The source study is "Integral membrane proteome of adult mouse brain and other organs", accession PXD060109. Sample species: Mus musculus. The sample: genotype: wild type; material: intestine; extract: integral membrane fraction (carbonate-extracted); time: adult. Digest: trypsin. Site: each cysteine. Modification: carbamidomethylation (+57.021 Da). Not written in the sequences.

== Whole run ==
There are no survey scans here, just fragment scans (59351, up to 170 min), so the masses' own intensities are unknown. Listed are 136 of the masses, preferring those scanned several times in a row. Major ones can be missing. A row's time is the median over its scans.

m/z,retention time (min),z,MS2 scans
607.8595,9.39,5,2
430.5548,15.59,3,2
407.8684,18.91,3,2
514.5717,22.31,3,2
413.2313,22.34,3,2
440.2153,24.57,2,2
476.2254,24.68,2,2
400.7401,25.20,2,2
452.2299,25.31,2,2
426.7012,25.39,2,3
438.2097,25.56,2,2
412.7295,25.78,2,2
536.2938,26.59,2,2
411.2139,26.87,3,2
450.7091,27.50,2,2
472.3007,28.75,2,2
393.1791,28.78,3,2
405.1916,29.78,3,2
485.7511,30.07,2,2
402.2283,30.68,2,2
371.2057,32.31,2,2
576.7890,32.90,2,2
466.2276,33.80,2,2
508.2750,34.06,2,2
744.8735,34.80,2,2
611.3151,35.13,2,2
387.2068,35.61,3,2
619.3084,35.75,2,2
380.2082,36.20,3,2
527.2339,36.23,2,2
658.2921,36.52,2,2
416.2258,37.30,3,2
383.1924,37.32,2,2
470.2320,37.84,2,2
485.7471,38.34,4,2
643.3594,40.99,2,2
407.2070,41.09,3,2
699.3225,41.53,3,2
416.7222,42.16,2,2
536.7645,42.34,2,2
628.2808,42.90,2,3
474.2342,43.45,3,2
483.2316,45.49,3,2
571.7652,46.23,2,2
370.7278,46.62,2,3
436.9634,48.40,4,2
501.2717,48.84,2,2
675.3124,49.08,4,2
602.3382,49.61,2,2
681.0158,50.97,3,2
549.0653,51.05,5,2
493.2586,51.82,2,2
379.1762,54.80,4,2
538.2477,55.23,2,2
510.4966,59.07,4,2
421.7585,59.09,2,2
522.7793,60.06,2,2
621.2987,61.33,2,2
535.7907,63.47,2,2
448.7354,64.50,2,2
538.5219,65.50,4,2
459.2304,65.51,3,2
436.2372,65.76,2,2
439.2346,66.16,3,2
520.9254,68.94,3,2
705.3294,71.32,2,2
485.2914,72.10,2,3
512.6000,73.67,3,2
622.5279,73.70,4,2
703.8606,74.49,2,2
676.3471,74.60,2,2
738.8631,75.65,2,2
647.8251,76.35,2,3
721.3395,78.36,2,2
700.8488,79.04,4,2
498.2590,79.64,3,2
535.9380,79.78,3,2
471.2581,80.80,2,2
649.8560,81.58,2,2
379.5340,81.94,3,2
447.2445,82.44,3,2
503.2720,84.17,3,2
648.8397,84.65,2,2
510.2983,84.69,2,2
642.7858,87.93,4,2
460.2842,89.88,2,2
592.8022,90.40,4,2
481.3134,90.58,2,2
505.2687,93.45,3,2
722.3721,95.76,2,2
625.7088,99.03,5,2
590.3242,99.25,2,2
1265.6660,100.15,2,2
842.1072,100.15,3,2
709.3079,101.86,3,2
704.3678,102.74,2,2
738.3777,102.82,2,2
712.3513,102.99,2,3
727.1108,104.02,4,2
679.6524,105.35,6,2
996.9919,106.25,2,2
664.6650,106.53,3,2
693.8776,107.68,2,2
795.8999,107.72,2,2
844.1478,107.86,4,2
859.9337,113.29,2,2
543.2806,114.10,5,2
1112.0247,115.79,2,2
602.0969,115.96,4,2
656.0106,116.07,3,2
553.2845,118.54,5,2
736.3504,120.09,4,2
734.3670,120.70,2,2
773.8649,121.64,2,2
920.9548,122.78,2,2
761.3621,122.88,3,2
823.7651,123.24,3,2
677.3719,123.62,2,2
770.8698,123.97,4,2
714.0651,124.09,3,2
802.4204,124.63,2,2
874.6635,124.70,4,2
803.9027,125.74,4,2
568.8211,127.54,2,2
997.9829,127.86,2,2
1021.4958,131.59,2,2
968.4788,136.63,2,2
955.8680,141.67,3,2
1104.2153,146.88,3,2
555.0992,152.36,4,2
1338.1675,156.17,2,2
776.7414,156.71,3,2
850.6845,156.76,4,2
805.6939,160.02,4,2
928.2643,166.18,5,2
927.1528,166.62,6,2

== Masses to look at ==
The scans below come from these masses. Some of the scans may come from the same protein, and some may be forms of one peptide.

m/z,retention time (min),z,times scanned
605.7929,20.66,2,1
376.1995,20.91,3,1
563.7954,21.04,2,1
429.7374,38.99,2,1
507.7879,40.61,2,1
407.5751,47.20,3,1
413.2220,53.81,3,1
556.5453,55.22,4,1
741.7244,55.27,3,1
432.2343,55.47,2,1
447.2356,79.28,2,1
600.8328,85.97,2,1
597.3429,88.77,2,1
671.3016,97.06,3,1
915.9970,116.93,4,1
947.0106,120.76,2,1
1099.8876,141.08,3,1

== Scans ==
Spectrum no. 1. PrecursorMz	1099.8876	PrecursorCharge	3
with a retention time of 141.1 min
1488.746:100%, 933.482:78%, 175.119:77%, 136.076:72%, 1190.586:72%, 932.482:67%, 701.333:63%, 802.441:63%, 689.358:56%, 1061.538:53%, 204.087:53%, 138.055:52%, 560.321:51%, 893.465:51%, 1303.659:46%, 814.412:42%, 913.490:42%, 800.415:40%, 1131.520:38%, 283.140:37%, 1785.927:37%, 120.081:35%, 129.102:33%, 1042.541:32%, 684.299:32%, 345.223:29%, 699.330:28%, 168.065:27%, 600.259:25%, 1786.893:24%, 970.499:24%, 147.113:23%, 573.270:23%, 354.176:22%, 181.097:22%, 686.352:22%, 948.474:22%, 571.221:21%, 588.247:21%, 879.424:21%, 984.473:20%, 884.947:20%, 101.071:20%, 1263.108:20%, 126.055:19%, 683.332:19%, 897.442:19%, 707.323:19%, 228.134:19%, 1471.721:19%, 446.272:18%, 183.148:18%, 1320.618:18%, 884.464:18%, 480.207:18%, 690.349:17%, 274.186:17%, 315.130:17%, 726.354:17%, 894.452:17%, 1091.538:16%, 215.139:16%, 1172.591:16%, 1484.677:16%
Marked peaks:
y13	1488.746
y8	933.482
y1	175.119
y10	1190.586
b6	701.333
y7	802.441
y6	689.358
y9	1061.538
y5	560.321
y16 2+	893.465
y11	1303.659
b7	814.412
b8	913.490
y16	1785.927
b6-NH3	684.299
y3	345.223
b9	970.499
b5-NH3	571.221
b5	588.247
y16-NH3 2+	884.947
a1	101.071
internal GLG	228.134
y13-NH3	1471.721
y4	446.272
y16-H2O 2+	884.464
y2	274.186
b3	315.130
y10-H2O	1172.591
Suggested sequence: QADCILIVGLGDQEPTVGQLEQMLENTAVR 99%
From: Patatin-like phospholipase domain-containing protein 6 (Pnpla6, Q3TRM4)

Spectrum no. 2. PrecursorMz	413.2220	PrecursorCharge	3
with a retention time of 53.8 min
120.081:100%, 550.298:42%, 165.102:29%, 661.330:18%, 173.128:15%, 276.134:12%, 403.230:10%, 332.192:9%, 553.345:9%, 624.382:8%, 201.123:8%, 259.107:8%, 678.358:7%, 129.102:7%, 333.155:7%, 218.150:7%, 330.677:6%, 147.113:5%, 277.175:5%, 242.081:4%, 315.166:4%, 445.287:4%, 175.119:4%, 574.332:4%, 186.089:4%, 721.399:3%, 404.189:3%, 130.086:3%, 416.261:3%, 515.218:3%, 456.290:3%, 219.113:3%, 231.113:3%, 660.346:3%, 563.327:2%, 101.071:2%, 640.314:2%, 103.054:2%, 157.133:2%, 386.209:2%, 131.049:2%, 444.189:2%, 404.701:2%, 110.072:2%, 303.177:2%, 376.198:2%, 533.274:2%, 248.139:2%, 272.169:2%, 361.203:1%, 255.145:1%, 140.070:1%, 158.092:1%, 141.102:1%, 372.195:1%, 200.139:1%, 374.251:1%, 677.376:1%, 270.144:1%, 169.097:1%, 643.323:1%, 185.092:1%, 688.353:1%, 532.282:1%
Marked peaks:
immonium F	120.081
y4	445.287
y1	175.119
y5	574.332
y6	721.399
a1	101.071
y6 2+	361.203
y1-NH3	158.092
y3	374.251
Suggested sequence: QTSSIFEAAKR 99%
From: Patatin-like phospholipase domain-containing protein 6 (Pnpla6, Q3TRM4)

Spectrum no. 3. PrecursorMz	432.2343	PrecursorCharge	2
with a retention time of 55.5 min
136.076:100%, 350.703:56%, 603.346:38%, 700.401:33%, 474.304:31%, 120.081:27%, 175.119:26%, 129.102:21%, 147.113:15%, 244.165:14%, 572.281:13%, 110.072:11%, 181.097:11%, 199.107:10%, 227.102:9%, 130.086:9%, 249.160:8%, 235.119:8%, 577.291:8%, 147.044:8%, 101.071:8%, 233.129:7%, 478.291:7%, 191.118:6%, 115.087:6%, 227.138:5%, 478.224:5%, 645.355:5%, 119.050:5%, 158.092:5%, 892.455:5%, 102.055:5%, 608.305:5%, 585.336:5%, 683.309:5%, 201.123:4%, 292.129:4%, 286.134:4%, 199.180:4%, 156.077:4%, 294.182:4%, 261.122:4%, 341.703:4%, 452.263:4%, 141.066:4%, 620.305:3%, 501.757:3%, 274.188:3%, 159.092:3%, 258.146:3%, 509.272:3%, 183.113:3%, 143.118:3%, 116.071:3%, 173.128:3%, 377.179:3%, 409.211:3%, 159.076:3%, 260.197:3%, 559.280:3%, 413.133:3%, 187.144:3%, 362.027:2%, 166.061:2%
Marked peaks:
immonium Y	136.076
y6 2+	350.703
y5	603.346
y6	700.401
y4	474.304
y1	175.119
internal PE-CO	199.107
internal PE	227.102
a2	233.129
y1-NH3	158.092
immonium E	102.055
y5-H2O	585.336
internal SL	201.123
b2	261.122
y2	274.188
internal SL-H2O	183.113
internal SL-CO	173.128
Suggested sequence: YPESLVR 99%
From: Patatin-like phospholipase domain-containing protein 6 (Pnpla6, Q3TRM4)

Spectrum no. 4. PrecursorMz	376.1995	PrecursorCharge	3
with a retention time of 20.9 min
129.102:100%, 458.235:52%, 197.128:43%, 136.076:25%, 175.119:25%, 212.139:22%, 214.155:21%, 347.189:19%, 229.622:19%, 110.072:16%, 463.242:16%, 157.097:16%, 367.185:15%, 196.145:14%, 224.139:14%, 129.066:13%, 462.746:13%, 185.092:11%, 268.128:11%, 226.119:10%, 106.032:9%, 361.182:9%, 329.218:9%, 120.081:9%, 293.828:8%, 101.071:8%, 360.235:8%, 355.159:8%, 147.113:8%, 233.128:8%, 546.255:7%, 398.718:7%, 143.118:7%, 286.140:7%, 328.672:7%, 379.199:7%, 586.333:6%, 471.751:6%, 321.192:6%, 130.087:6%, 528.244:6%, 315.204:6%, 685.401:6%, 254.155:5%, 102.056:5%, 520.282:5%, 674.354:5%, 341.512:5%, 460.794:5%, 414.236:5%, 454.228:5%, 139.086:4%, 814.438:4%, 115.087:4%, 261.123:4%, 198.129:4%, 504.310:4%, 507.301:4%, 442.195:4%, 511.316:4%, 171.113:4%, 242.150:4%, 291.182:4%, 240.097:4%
Marked peaks:
y4	458.235
y1	175.119
y9 3+	347.189
y4 2+	229.622
y8-NH3 2+	463.242
a2	157.097
y8-H2O 2+	462.746
b2	185.092
y3	361.182
immonium Q	101.071
internal PQE	355.159
y7-H2O 2+	398.718
y5	586.333
y8 2+	471.751
y6	685.401
immonium E	102.056
y9 2+	520.282
internal PQEV	454.228
y7	814.438
b4	442.195
Suggested sequence: SPQEVKPGER 99%
From: Disintegrin and metalloproteinase domain-containing protein 17 (Adam17, Q9Z0F8)

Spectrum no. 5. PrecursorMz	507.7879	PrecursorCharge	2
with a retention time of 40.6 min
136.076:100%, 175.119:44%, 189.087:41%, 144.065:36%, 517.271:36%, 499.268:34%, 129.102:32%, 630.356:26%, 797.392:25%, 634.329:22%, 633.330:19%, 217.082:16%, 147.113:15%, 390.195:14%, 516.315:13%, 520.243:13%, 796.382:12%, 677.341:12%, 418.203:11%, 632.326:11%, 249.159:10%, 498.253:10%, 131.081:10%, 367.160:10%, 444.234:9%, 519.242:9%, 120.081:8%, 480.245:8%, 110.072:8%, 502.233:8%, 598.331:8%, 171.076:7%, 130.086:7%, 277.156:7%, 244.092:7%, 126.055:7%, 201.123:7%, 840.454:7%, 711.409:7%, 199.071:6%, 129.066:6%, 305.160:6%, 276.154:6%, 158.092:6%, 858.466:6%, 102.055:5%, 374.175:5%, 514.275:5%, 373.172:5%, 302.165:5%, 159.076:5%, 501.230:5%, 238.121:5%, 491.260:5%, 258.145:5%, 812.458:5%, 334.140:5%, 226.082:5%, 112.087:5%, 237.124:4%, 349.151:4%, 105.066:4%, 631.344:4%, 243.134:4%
Marked peaks:
y1	175.119
b4	499.268
y4	516.315
b5	598.331
b7	840.454
b6	711.409
y1-NH3	158.092
y7	858.466
immonium E	102.055
a7	812.458
immonium R-NH3	112.087
y5	631.344
Suggested sequence: RVQDVIER 99%
From: Disintegrin and metalloproteinase domain-containing protein 17 (Adam17, Q9Z0F8)

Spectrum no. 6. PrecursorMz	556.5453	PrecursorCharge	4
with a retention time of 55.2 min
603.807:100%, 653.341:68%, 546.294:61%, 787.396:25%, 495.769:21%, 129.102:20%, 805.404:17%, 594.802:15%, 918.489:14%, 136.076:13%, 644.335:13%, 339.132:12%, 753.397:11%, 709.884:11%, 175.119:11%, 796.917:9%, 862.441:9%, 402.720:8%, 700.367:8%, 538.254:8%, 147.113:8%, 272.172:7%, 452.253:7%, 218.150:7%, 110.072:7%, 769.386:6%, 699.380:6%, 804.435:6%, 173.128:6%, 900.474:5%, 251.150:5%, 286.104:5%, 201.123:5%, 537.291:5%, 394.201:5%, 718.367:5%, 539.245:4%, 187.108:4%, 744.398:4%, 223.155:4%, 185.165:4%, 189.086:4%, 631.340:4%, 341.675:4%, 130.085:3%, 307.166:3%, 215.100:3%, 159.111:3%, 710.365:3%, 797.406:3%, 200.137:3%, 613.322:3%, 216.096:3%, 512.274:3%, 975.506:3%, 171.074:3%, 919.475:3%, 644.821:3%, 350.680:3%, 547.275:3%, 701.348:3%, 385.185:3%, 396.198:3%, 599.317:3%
Marked peaks:
y11 2+	603.807
y12 2+	653.341
y10 2+	546.294
b8-H2O	787.396
y9 2+	495.769
b8	805.404
y11-H2O 2+	594.802
b9	918.489
y12-H2O 2+	644.335
y14 2+	753.397
y13 2+	709.884
y1	175.119
y15 2+	796.917
y7 2+	402.720
b7-H2O	700.367
y2	272.172
y8 2+	452.253
y7	804.435
internal SL-CO	173.128
b9-H2O	900.474
internal SL	201.123
y10-H2O 2+	537.291
b8-H2O 2+	394.201
b7	718.367
internal VS	187.108
y14-H2O 2+	744.398
internal ST	189.086
b6	631.340
b6-H2O 2+	307.166
internal VS-CO	159.111
b14 2+	710.365
internal SQ	216.096
y12-NH3 2+	644.821
b7-H2O 2+	350.680
b7-NH3	701.348
Suggested sequence: KVSQSTSSLVDTSVSTTSRPR 99%
From: Patatin-like phospholipase domain-containing protein 6 (Pnpla6, Q3TRM4)

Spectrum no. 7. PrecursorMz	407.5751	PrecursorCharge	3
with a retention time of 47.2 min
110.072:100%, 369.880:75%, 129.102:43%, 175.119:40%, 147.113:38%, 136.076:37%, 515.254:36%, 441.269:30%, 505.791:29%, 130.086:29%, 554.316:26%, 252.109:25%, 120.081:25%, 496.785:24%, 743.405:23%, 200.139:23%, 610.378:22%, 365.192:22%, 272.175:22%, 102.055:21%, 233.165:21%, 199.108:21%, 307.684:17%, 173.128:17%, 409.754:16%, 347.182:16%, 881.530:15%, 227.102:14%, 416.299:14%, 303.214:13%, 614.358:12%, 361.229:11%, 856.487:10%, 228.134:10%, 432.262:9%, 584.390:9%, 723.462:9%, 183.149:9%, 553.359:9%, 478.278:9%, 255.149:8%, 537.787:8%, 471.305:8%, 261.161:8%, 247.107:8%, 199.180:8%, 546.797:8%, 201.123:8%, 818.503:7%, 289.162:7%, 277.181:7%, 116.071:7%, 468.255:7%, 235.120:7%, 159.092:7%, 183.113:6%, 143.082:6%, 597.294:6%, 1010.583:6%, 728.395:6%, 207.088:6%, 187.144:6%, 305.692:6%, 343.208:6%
Marked peaks:
immonium H	110.072
y10 3+	369.880
y1	175.119
y8 2+	441.269
y9 2+	505.791
y10 2+	554.316
y9-H2O 2+	496.785
y3-NH3 2+	200.139
y5	610.378
immonium E	102.055
y8	881.530
y3	416.299
y2	303.214
y8-H2O 2+	432.262
y6	723.462
a2	183.149
y4	553.359
y4 2+	277.181
y9	1010.583
y5 2+	305.692
Suggested sequence: LPEGTLGHIKR 99%
From: Patatin-like phospholipase domain-containing protein 6 (Pnpla6, Q3TRM4)
Another precursor seems to contribute: HNLIEVRPDK (3+, m/z 407.56): y1 147.113, b2 252.109, b3 365.192, b4 478.278, y5 614.358, y6 743.405, y7 856.487

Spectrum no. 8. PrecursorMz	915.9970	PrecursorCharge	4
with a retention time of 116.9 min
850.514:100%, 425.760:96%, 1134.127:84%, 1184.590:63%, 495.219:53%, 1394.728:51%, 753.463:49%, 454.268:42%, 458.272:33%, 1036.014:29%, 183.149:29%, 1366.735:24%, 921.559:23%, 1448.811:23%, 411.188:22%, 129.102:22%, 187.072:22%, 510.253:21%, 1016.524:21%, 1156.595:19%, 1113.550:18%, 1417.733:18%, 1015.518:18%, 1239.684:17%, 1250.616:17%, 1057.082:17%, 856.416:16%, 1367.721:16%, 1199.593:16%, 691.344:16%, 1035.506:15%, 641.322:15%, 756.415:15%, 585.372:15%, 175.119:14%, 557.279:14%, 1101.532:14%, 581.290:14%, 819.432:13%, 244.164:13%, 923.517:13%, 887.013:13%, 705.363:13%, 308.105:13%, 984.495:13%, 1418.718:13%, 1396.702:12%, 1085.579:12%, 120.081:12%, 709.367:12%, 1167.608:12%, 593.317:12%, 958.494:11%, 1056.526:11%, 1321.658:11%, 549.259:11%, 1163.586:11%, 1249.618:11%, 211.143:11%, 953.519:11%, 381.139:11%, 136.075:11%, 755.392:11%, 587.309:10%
Marked peaks:
y8	850.514
y8 2+	425.760
y23 2+	1134.127
b12	1184.590
internal PGPAGD	495.219
b14	1394.728
y7	753.463
internal PL-CO	183.149
a14	1366.735
y9	921.559
y14	1448.811
a12	1156.595
b11	1113.550
y21 2+	1057.082
b8	856.416
b13 2+	641.322
y23 3+	756.415
y5	585.372
y1	175.119
b11 2+	557.279
y17 2+	887.013
b21-H2O 2+	984.495
y22 2+	1085.579
b10	1056.526
internal PL	211.143
Suggested sequence: ETSGRPLDSIGAPLPGPAGDPVKPTSLEAPPAPLLSR 90%
From: Patatin-like phospholipase domain-containing protein 6 (Pnpla6, Q3TRM4)

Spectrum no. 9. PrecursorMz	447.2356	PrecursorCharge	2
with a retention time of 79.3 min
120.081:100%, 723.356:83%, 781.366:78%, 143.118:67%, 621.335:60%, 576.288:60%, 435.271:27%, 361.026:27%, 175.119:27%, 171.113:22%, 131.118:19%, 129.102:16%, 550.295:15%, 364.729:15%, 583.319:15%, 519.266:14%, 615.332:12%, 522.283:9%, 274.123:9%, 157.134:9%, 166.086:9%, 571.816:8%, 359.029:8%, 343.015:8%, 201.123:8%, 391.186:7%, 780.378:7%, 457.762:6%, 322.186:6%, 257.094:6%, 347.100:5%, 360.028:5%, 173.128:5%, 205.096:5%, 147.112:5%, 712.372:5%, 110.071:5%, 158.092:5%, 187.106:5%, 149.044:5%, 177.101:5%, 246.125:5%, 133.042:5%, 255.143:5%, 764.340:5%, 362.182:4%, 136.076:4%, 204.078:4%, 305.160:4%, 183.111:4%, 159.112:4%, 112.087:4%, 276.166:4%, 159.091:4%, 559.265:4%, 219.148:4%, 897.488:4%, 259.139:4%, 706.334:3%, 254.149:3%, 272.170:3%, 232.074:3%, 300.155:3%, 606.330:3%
Marked peaks:
immonium F	120.081
y6	723.356
a2	143.118
y5	576.288
y1	175.119
b2	171.113
y4	519.266
internal FG	205.096
y1-NH3	158.092
internal FG-CO	177.101
y6 2+	362.182
immonium R-NH3	112.087
y2	276.166
immonium W	159.091
y5-NH3	559.265
y2-NH3	259.139
y6-NH3	706.334
Suggested sequence: AVFGGWTR 98%
From: Patatin-like phospholipase domain-containing protein 6 (Pnpla6, Q3TRM4)
Another precursor seems to contribute: ICADLFR (2+, m/z 447.73): b2 274.123, y2 322.186, y3 435.271, y4 550.295, y5 621.335, y6 781.366

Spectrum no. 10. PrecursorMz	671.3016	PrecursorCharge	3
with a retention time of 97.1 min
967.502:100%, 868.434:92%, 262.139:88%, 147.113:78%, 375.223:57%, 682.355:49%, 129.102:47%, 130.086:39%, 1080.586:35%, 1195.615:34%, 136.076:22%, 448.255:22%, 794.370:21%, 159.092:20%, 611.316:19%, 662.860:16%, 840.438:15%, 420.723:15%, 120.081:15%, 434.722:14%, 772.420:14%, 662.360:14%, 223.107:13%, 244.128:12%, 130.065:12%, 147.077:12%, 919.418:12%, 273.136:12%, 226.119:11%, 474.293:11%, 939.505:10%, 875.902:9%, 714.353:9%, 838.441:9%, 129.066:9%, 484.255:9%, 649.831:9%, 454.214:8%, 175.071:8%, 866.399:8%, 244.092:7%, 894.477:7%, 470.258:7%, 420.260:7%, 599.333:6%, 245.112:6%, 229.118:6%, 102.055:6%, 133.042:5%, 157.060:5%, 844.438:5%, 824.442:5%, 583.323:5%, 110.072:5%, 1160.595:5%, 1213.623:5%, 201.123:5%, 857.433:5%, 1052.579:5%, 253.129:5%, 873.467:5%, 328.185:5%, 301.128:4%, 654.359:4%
Marked peaks:
y1	147.113
y1-H2O	129.102
y1-NH3	130.086
immonium Y	136.076
y12 2+	794.370
immonium F	120.081
a2	147.077
y14 2+	919.418
y13 2+	875.902
y11 2+	714.353
y10 2+	649.831
y3	454.214
b2	175.071
y7	866.399
b3-H2O	244.092
immonium E	102.055
immonium C(cam)	133.042
b2-H2O	157.060
Suggested sequence: SSSYCEYLRPSIDCFK 99%
From: Patatin-like phospholipase domain-containing protein 6 (Pnpla6, Q3TRM4)

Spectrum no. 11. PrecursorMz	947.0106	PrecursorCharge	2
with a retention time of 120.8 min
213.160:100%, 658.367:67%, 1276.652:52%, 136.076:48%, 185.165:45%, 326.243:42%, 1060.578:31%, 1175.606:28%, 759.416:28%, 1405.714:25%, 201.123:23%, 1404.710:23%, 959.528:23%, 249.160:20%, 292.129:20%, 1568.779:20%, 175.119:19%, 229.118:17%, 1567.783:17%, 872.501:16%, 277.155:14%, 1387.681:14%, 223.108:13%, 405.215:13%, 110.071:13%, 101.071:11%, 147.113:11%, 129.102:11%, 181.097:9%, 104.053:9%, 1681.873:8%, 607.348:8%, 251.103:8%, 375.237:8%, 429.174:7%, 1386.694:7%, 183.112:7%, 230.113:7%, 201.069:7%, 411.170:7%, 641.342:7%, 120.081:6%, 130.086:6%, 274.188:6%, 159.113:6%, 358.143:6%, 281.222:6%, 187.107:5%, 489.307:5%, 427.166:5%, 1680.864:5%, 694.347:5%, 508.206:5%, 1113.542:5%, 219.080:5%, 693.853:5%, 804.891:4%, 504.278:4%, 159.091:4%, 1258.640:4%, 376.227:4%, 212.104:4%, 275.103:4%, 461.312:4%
Marked peaks:
b2	213.160
y5	658.367
y11	1276.652
immonium Y	136.076
a2	185.165
b3	326.243
y9	1060.578
y10	1175.606
y6	759.416
y12 13C	1405.714
internal SL	201.123
y12	1404.710
y8	959.528
internal LY-CO	249.160
internal YQ	292.129
y13 13C	1568.779
y1	175.119
y13	1567.783
y7	872.501
internal LY	277.155
y12-NH3	1387.681
internal LYQ	405.215
immonium Q	101.071
y14 13C	1681.873
y3	375.237
y12-H2O	1386.694
internal SL-H2O	183.112
internal QT	230.113
y5-NH3	641.342
y2	274.188
b4	489.307
y14	1680.864
y12-NH3 2+	694.347
internal YQTD	508.206
y12-H2O 2+	693.853
internal VLYQ	504.278
immonium W	159.091
y11-H2O	1258.640
internal QT-H2O	212.104
a4	461.312
Suggested sequence: IVLYQTDTSLTPWTVR 99%
From: Patatin-like phospholipase domain-containing protein 6 (Pnpla6, Q3TRM4)

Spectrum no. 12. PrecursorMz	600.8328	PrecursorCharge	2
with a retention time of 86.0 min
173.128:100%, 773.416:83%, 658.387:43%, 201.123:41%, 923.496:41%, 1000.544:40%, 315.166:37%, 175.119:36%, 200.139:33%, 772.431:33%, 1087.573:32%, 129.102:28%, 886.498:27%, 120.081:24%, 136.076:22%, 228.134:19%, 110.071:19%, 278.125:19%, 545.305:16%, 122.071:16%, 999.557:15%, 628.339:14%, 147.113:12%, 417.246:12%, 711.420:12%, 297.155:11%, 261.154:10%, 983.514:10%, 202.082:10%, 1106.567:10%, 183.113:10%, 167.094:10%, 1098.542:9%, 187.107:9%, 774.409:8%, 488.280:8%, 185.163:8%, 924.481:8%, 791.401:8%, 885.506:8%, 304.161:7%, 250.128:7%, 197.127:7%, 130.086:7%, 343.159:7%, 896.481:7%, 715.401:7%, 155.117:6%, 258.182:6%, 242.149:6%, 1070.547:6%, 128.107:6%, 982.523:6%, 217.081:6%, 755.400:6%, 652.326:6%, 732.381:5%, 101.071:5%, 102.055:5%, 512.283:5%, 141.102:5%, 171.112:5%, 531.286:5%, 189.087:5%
Marked peaks:
a2	173.128
y6	773.416
y5	658.387
b2	201.123
y8	1000.544
b3	315.166
y1	175.119
internal NL-CO	200.139
y9	1087.573
y7	886.498
internal NL	228.134
y4	545.305
y3	417.246
b3-H2O	297.155
y8-NH3	983.514
internal SN	202.082
b2-H2O	183.113
y2	304.161
internal NLD	343.159
internal LQ	242.149
y9-NH3	1070.547
y8-H2O	982.523
y6-H2O	755.400
immonium Q	101.071
immonium E	102.055
Suggested sequence: LSNLDLQLER 99%
From: N-acetylglucosamine-1-phosphotransferase subunits alpha/beta (Gnptab, Q69ZN6)

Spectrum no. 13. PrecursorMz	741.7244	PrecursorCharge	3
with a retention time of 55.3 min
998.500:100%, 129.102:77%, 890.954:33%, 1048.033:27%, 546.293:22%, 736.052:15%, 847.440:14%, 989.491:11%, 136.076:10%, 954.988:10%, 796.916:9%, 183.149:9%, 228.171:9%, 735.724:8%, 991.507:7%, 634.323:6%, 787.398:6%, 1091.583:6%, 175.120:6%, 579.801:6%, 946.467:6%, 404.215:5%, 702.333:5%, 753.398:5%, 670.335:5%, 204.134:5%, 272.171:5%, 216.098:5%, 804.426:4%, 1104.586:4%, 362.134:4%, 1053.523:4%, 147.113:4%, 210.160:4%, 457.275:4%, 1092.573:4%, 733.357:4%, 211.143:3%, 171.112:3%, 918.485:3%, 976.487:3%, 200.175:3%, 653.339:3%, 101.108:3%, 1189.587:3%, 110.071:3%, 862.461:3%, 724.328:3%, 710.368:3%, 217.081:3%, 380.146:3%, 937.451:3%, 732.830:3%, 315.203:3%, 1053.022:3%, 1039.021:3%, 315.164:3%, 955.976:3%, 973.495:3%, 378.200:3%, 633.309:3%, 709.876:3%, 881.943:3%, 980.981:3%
Same neutral mass as scan 6, at another charge and at about the same time. The peaks in common include scan 6's y1, y2, y7, y10 2+, y12 2+, y13 2+, y14 2+ and y15 2+.
Marked peaks:
y19 2+	998.500
y17 2+	890.954
y20 2+	1048.033
y10 2+	546.293
precursor-NH3 3+	736.052
y16 2+	847.440
y19-H2O 2+	989.491
y18 2+	954.988
y15 2+	796.916
b2	228.171
precursor-H2O 3+	735.724
b8-H2O	787.398
y10	1091.583
y1	175.120
y18-NH3 2+	946.467
y14 2+	753.398
y2	272.171
internal SQ	216.098
y7	804.426
b2-H2O	210.160
b2-NH3	211.143
b9	918.485
a2	200.175
y12 2+	653.339
a1	101.108
y11-NH3	1189.587
b14 2+	710.368
b3	315.203
y20-H2O 2+	1039.021
internal VSQ	315.164
y9-NH3	973.495
y13 2+	709.876
y17-H2O 2+	881.943
Suggested sequence: KVSQSTSSLVDTSVSTTSRPR 99%
From: Patatin-like phospholipase domain-containing protein 6 (Pnpla6, Q3TRM4)
Another precursor seems to contribute: DTYLENEKLSSGK (2+, m/z 742.37): y1 147.113, y2 204.134, b2 217.081, y4 378.200, b3 380.146, y8 862.461, y9 991.507, y10 1104.586

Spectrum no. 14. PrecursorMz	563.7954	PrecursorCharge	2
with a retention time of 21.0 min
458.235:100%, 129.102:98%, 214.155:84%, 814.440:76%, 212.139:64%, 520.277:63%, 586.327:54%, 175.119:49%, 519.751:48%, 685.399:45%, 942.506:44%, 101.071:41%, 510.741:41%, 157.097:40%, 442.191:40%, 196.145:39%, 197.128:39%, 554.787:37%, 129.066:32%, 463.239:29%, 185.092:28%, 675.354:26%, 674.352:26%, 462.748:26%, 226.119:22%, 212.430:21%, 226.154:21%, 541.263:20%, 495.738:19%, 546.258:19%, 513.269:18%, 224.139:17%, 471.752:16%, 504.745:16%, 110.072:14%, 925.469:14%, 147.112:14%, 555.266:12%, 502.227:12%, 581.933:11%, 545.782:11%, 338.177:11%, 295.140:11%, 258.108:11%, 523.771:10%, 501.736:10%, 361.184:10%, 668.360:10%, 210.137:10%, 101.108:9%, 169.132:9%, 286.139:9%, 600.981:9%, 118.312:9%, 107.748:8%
The same neutral mass as scan 4, at another charge and at about the same time. Shared peaks include scan 4's y1, y3, y4, y5, y6, y7, y8 2+ and y9 2+.
Marked peaks:
y4	458.235
y7	814.440
y9 2+	520.277
y5	586.327
y1	175.119
y6	685.399
y8	942.506
immonium Q	101.071
a2	157.097
b4	442.191
precursor-H2O 2+	554.787
y8-NH3 2+	463.239
b2	185.092
y8-H2O 2+	462.748
internal PQ	226.119
internal KP	226.154
b5	541.263
a5	513.269
y8 2+	471.752
y8-NH3	925.469
b3-H2O	295.140
internal QE	258.108
y3	361.184
y6-NH3	668.360
immonium K	101.108
Suggested sequence: SPQEVKPGER 99%
From: Disintegrin and metalloproteinase domain-containing protein 17 (Adam17, Q9Z0F8)

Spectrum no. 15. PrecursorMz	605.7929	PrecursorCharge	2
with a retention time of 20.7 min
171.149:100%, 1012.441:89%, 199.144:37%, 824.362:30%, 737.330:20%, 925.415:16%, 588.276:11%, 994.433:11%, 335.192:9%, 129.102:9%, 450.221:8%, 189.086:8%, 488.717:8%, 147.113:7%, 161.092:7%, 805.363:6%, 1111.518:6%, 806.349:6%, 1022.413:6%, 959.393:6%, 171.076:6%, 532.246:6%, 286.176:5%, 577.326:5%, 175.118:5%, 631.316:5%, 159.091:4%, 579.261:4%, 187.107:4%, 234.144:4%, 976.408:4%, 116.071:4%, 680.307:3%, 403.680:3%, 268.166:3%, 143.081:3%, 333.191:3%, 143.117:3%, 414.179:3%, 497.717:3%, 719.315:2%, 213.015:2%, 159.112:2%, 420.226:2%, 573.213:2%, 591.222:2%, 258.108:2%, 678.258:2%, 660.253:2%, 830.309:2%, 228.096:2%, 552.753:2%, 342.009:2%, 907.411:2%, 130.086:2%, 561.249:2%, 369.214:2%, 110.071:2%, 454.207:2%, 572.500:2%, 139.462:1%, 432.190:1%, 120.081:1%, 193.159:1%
Marked peaks:
a2	171.149
y10	1012.441
b2	199.144
y8	824.362
y7	737.330
y9	925.415
y10-H2O	994.433
y3	335.192
y1-H2O	129.102
y4	450.221
internal ST	189.086
y1	147.113
internal ST-CO	161.092
y11	1111.518
y8-H2O	806.349
internal ST-H2O	171.076
b3	286.176
y5	579.261
internal VS	187.107
y2	234.144
y6	680.307
y8-H2O 2+	403.680
b3-H2O	268.166
y10-H2O 2+	497.717
y7-H2O	719.315
internal VS-CO	159.112
y1-NH3	130.086
y5-H2O	561.249
b4-H2O	369.214
y9-H2O 2+	454.207
Suggested sequence: VVSTSGTEDTSK 99%
From: Patatin-like phospholipase domain-containing protein 6 (Pnpla6, Q3TRM4)

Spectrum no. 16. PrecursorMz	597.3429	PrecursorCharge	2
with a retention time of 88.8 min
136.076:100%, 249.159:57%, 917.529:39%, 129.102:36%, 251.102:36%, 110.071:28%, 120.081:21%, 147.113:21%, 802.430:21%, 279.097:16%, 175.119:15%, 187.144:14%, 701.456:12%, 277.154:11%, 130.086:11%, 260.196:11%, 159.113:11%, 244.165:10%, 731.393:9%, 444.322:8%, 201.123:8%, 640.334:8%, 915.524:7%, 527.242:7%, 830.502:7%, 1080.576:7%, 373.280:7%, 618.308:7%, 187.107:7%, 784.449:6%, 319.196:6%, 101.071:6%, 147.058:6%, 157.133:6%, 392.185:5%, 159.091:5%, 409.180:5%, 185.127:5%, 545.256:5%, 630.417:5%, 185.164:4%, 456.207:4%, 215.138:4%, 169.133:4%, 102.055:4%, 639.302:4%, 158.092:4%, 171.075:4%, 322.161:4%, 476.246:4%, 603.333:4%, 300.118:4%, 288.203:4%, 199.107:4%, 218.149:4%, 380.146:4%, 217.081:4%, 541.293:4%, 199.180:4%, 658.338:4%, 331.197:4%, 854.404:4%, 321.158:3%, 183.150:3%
Marked peaks:
immonium Y	136.076
a2	249.159
y9	917.529
y1-H2O	129.102
internal YS	251.102
y1	147.113
y7	701.456
b2	277.154
y1-NH3	130.086
y2	260.196
internal SV-CO	159.113
y4	444.322
y8	830.502
y3	373.280
internal SV	187.107
internal AL-CO	157.133
internal AL	185.127
y6	630.417
immonium E	102.055
internal YSE	380.146
internal SE	217.081
Suggested sequence: LYSEASVALLK 99%
From: N-acetylglucosamine-1-phosphotransferase subunits alpha/beta (Gnptab, Q69ZN6)

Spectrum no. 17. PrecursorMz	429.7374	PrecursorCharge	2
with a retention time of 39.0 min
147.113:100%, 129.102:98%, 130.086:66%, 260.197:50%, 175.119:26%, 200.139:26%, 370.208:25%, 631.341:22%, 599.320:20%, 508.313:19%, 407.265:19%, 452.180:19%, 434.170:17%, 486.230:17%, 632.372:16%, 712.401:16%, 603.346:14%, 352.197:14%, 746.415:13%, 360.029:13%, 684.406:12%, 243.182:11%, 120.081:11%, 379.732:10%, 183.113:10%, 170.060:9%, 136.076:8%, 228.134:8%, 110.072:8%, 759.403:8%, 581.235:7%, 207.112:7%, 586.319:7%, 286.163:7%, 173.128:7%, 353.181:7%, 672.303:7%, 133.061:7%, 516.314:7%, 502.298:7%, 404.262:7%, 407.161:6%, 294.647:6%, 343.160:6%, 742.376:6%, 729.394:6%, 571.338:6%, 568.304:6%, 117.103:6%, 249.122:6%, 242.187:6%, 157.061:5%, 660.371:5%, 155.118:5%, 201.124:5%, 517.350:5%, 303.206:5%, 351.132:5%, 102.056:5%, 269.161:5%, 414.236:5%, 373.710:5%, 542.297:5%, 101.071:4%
Against scan 5, this peptide measures about 156.10 Da lighter. Recurring here: scan 5's y1, y4 and y5. Moved by the same mass: that scan's b4 to 343.160 (b3 here).
Marked peaks:
y1	175.119
a2	200.139
y5	631.341
b2	228.134
y6	759.403
y4	516.314
b3	343.160
y6-NH3	742.376
immonium E	102.056
immonium Q	101.071
Suggested sequence: VQDVIER 65%
From: Disintegrin and metalloproteinase domain-containing protein 17 (Adam17, Q9Z0F8), if the peptide is right

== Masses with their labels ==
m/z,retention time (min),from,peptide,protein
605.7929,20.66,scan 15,VVSTSGTEDTSK,Pnpla6
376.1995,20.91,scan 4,SPQEVKPGER,Adam17
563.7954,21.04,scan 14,SPQEVKPGER,Adam17
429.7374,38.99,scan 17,VQDVIER (uncertain),"Adam17, if the peptide is right"
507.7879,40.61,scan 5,RVQDVIER,Adam17
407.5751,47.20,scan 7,LPEGTLGHIKR,Pnpla6
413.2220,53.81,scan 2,QTSSIFEAAKR,Pnpla6
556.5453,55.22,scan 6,KVSQSTSSLVDTSVSTTSRPR,Pnpla6
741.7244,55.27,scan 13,KVSQSTSSLVDTSVSTTSRPR,Pnpla6
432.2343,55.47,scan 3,YPESLVR,Pnpla6
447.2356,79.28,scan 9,AVFGGWTR,Pnpla6
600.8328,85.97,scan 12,LSNLDLQLER,Gnptab
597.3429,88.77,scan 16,LYSEASVALLK,Gnptab
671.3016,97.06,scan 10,SSSYCEYLRPSIDCFK,Pnpla6
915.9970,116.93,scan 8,ETSGRPLDSIGAPLPGPAGDPVKPTSLEAPPAPLLSR,Pnpla6
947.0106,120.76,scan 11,IVLYQTDTSLTPWTVR,Pnpla6
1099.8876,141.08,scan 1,QADCILIVGLGDQEPTVGQLEQMLENTAVR,Pnpla6

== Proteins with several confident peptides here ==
- Scans 1, 2, 3, 6, 7, 8, 9, 10, 11, 13 and 15: 10 peptides of Patatin-like phospholipase domain-containing protein 6 (Pnpla6, Q3TRM4). These scans cover residues 98-118, 292-298, 354-402, 481-491, 704-714, 831-846, 850-879, 1197-1212 and 1232-1239 of its 1355 residues.
- Scans 4, 5 and 14: 2 peptides of Disintegrin and metalloproteinase domain-containing protein 17 (Adam17, Q9Z0F8). These scans cover residues 287-296 and 644-651 of its 827 residues. Scan 17 may belong here too.
- Scans 12 and 16: 2 peptides of N-acetylglucosamine-1-phosphotransferase subunits alpha/beta (Gnptab, Q69ZN6). These scans cover residues 260-270 and 711-720 of its 1235 residues.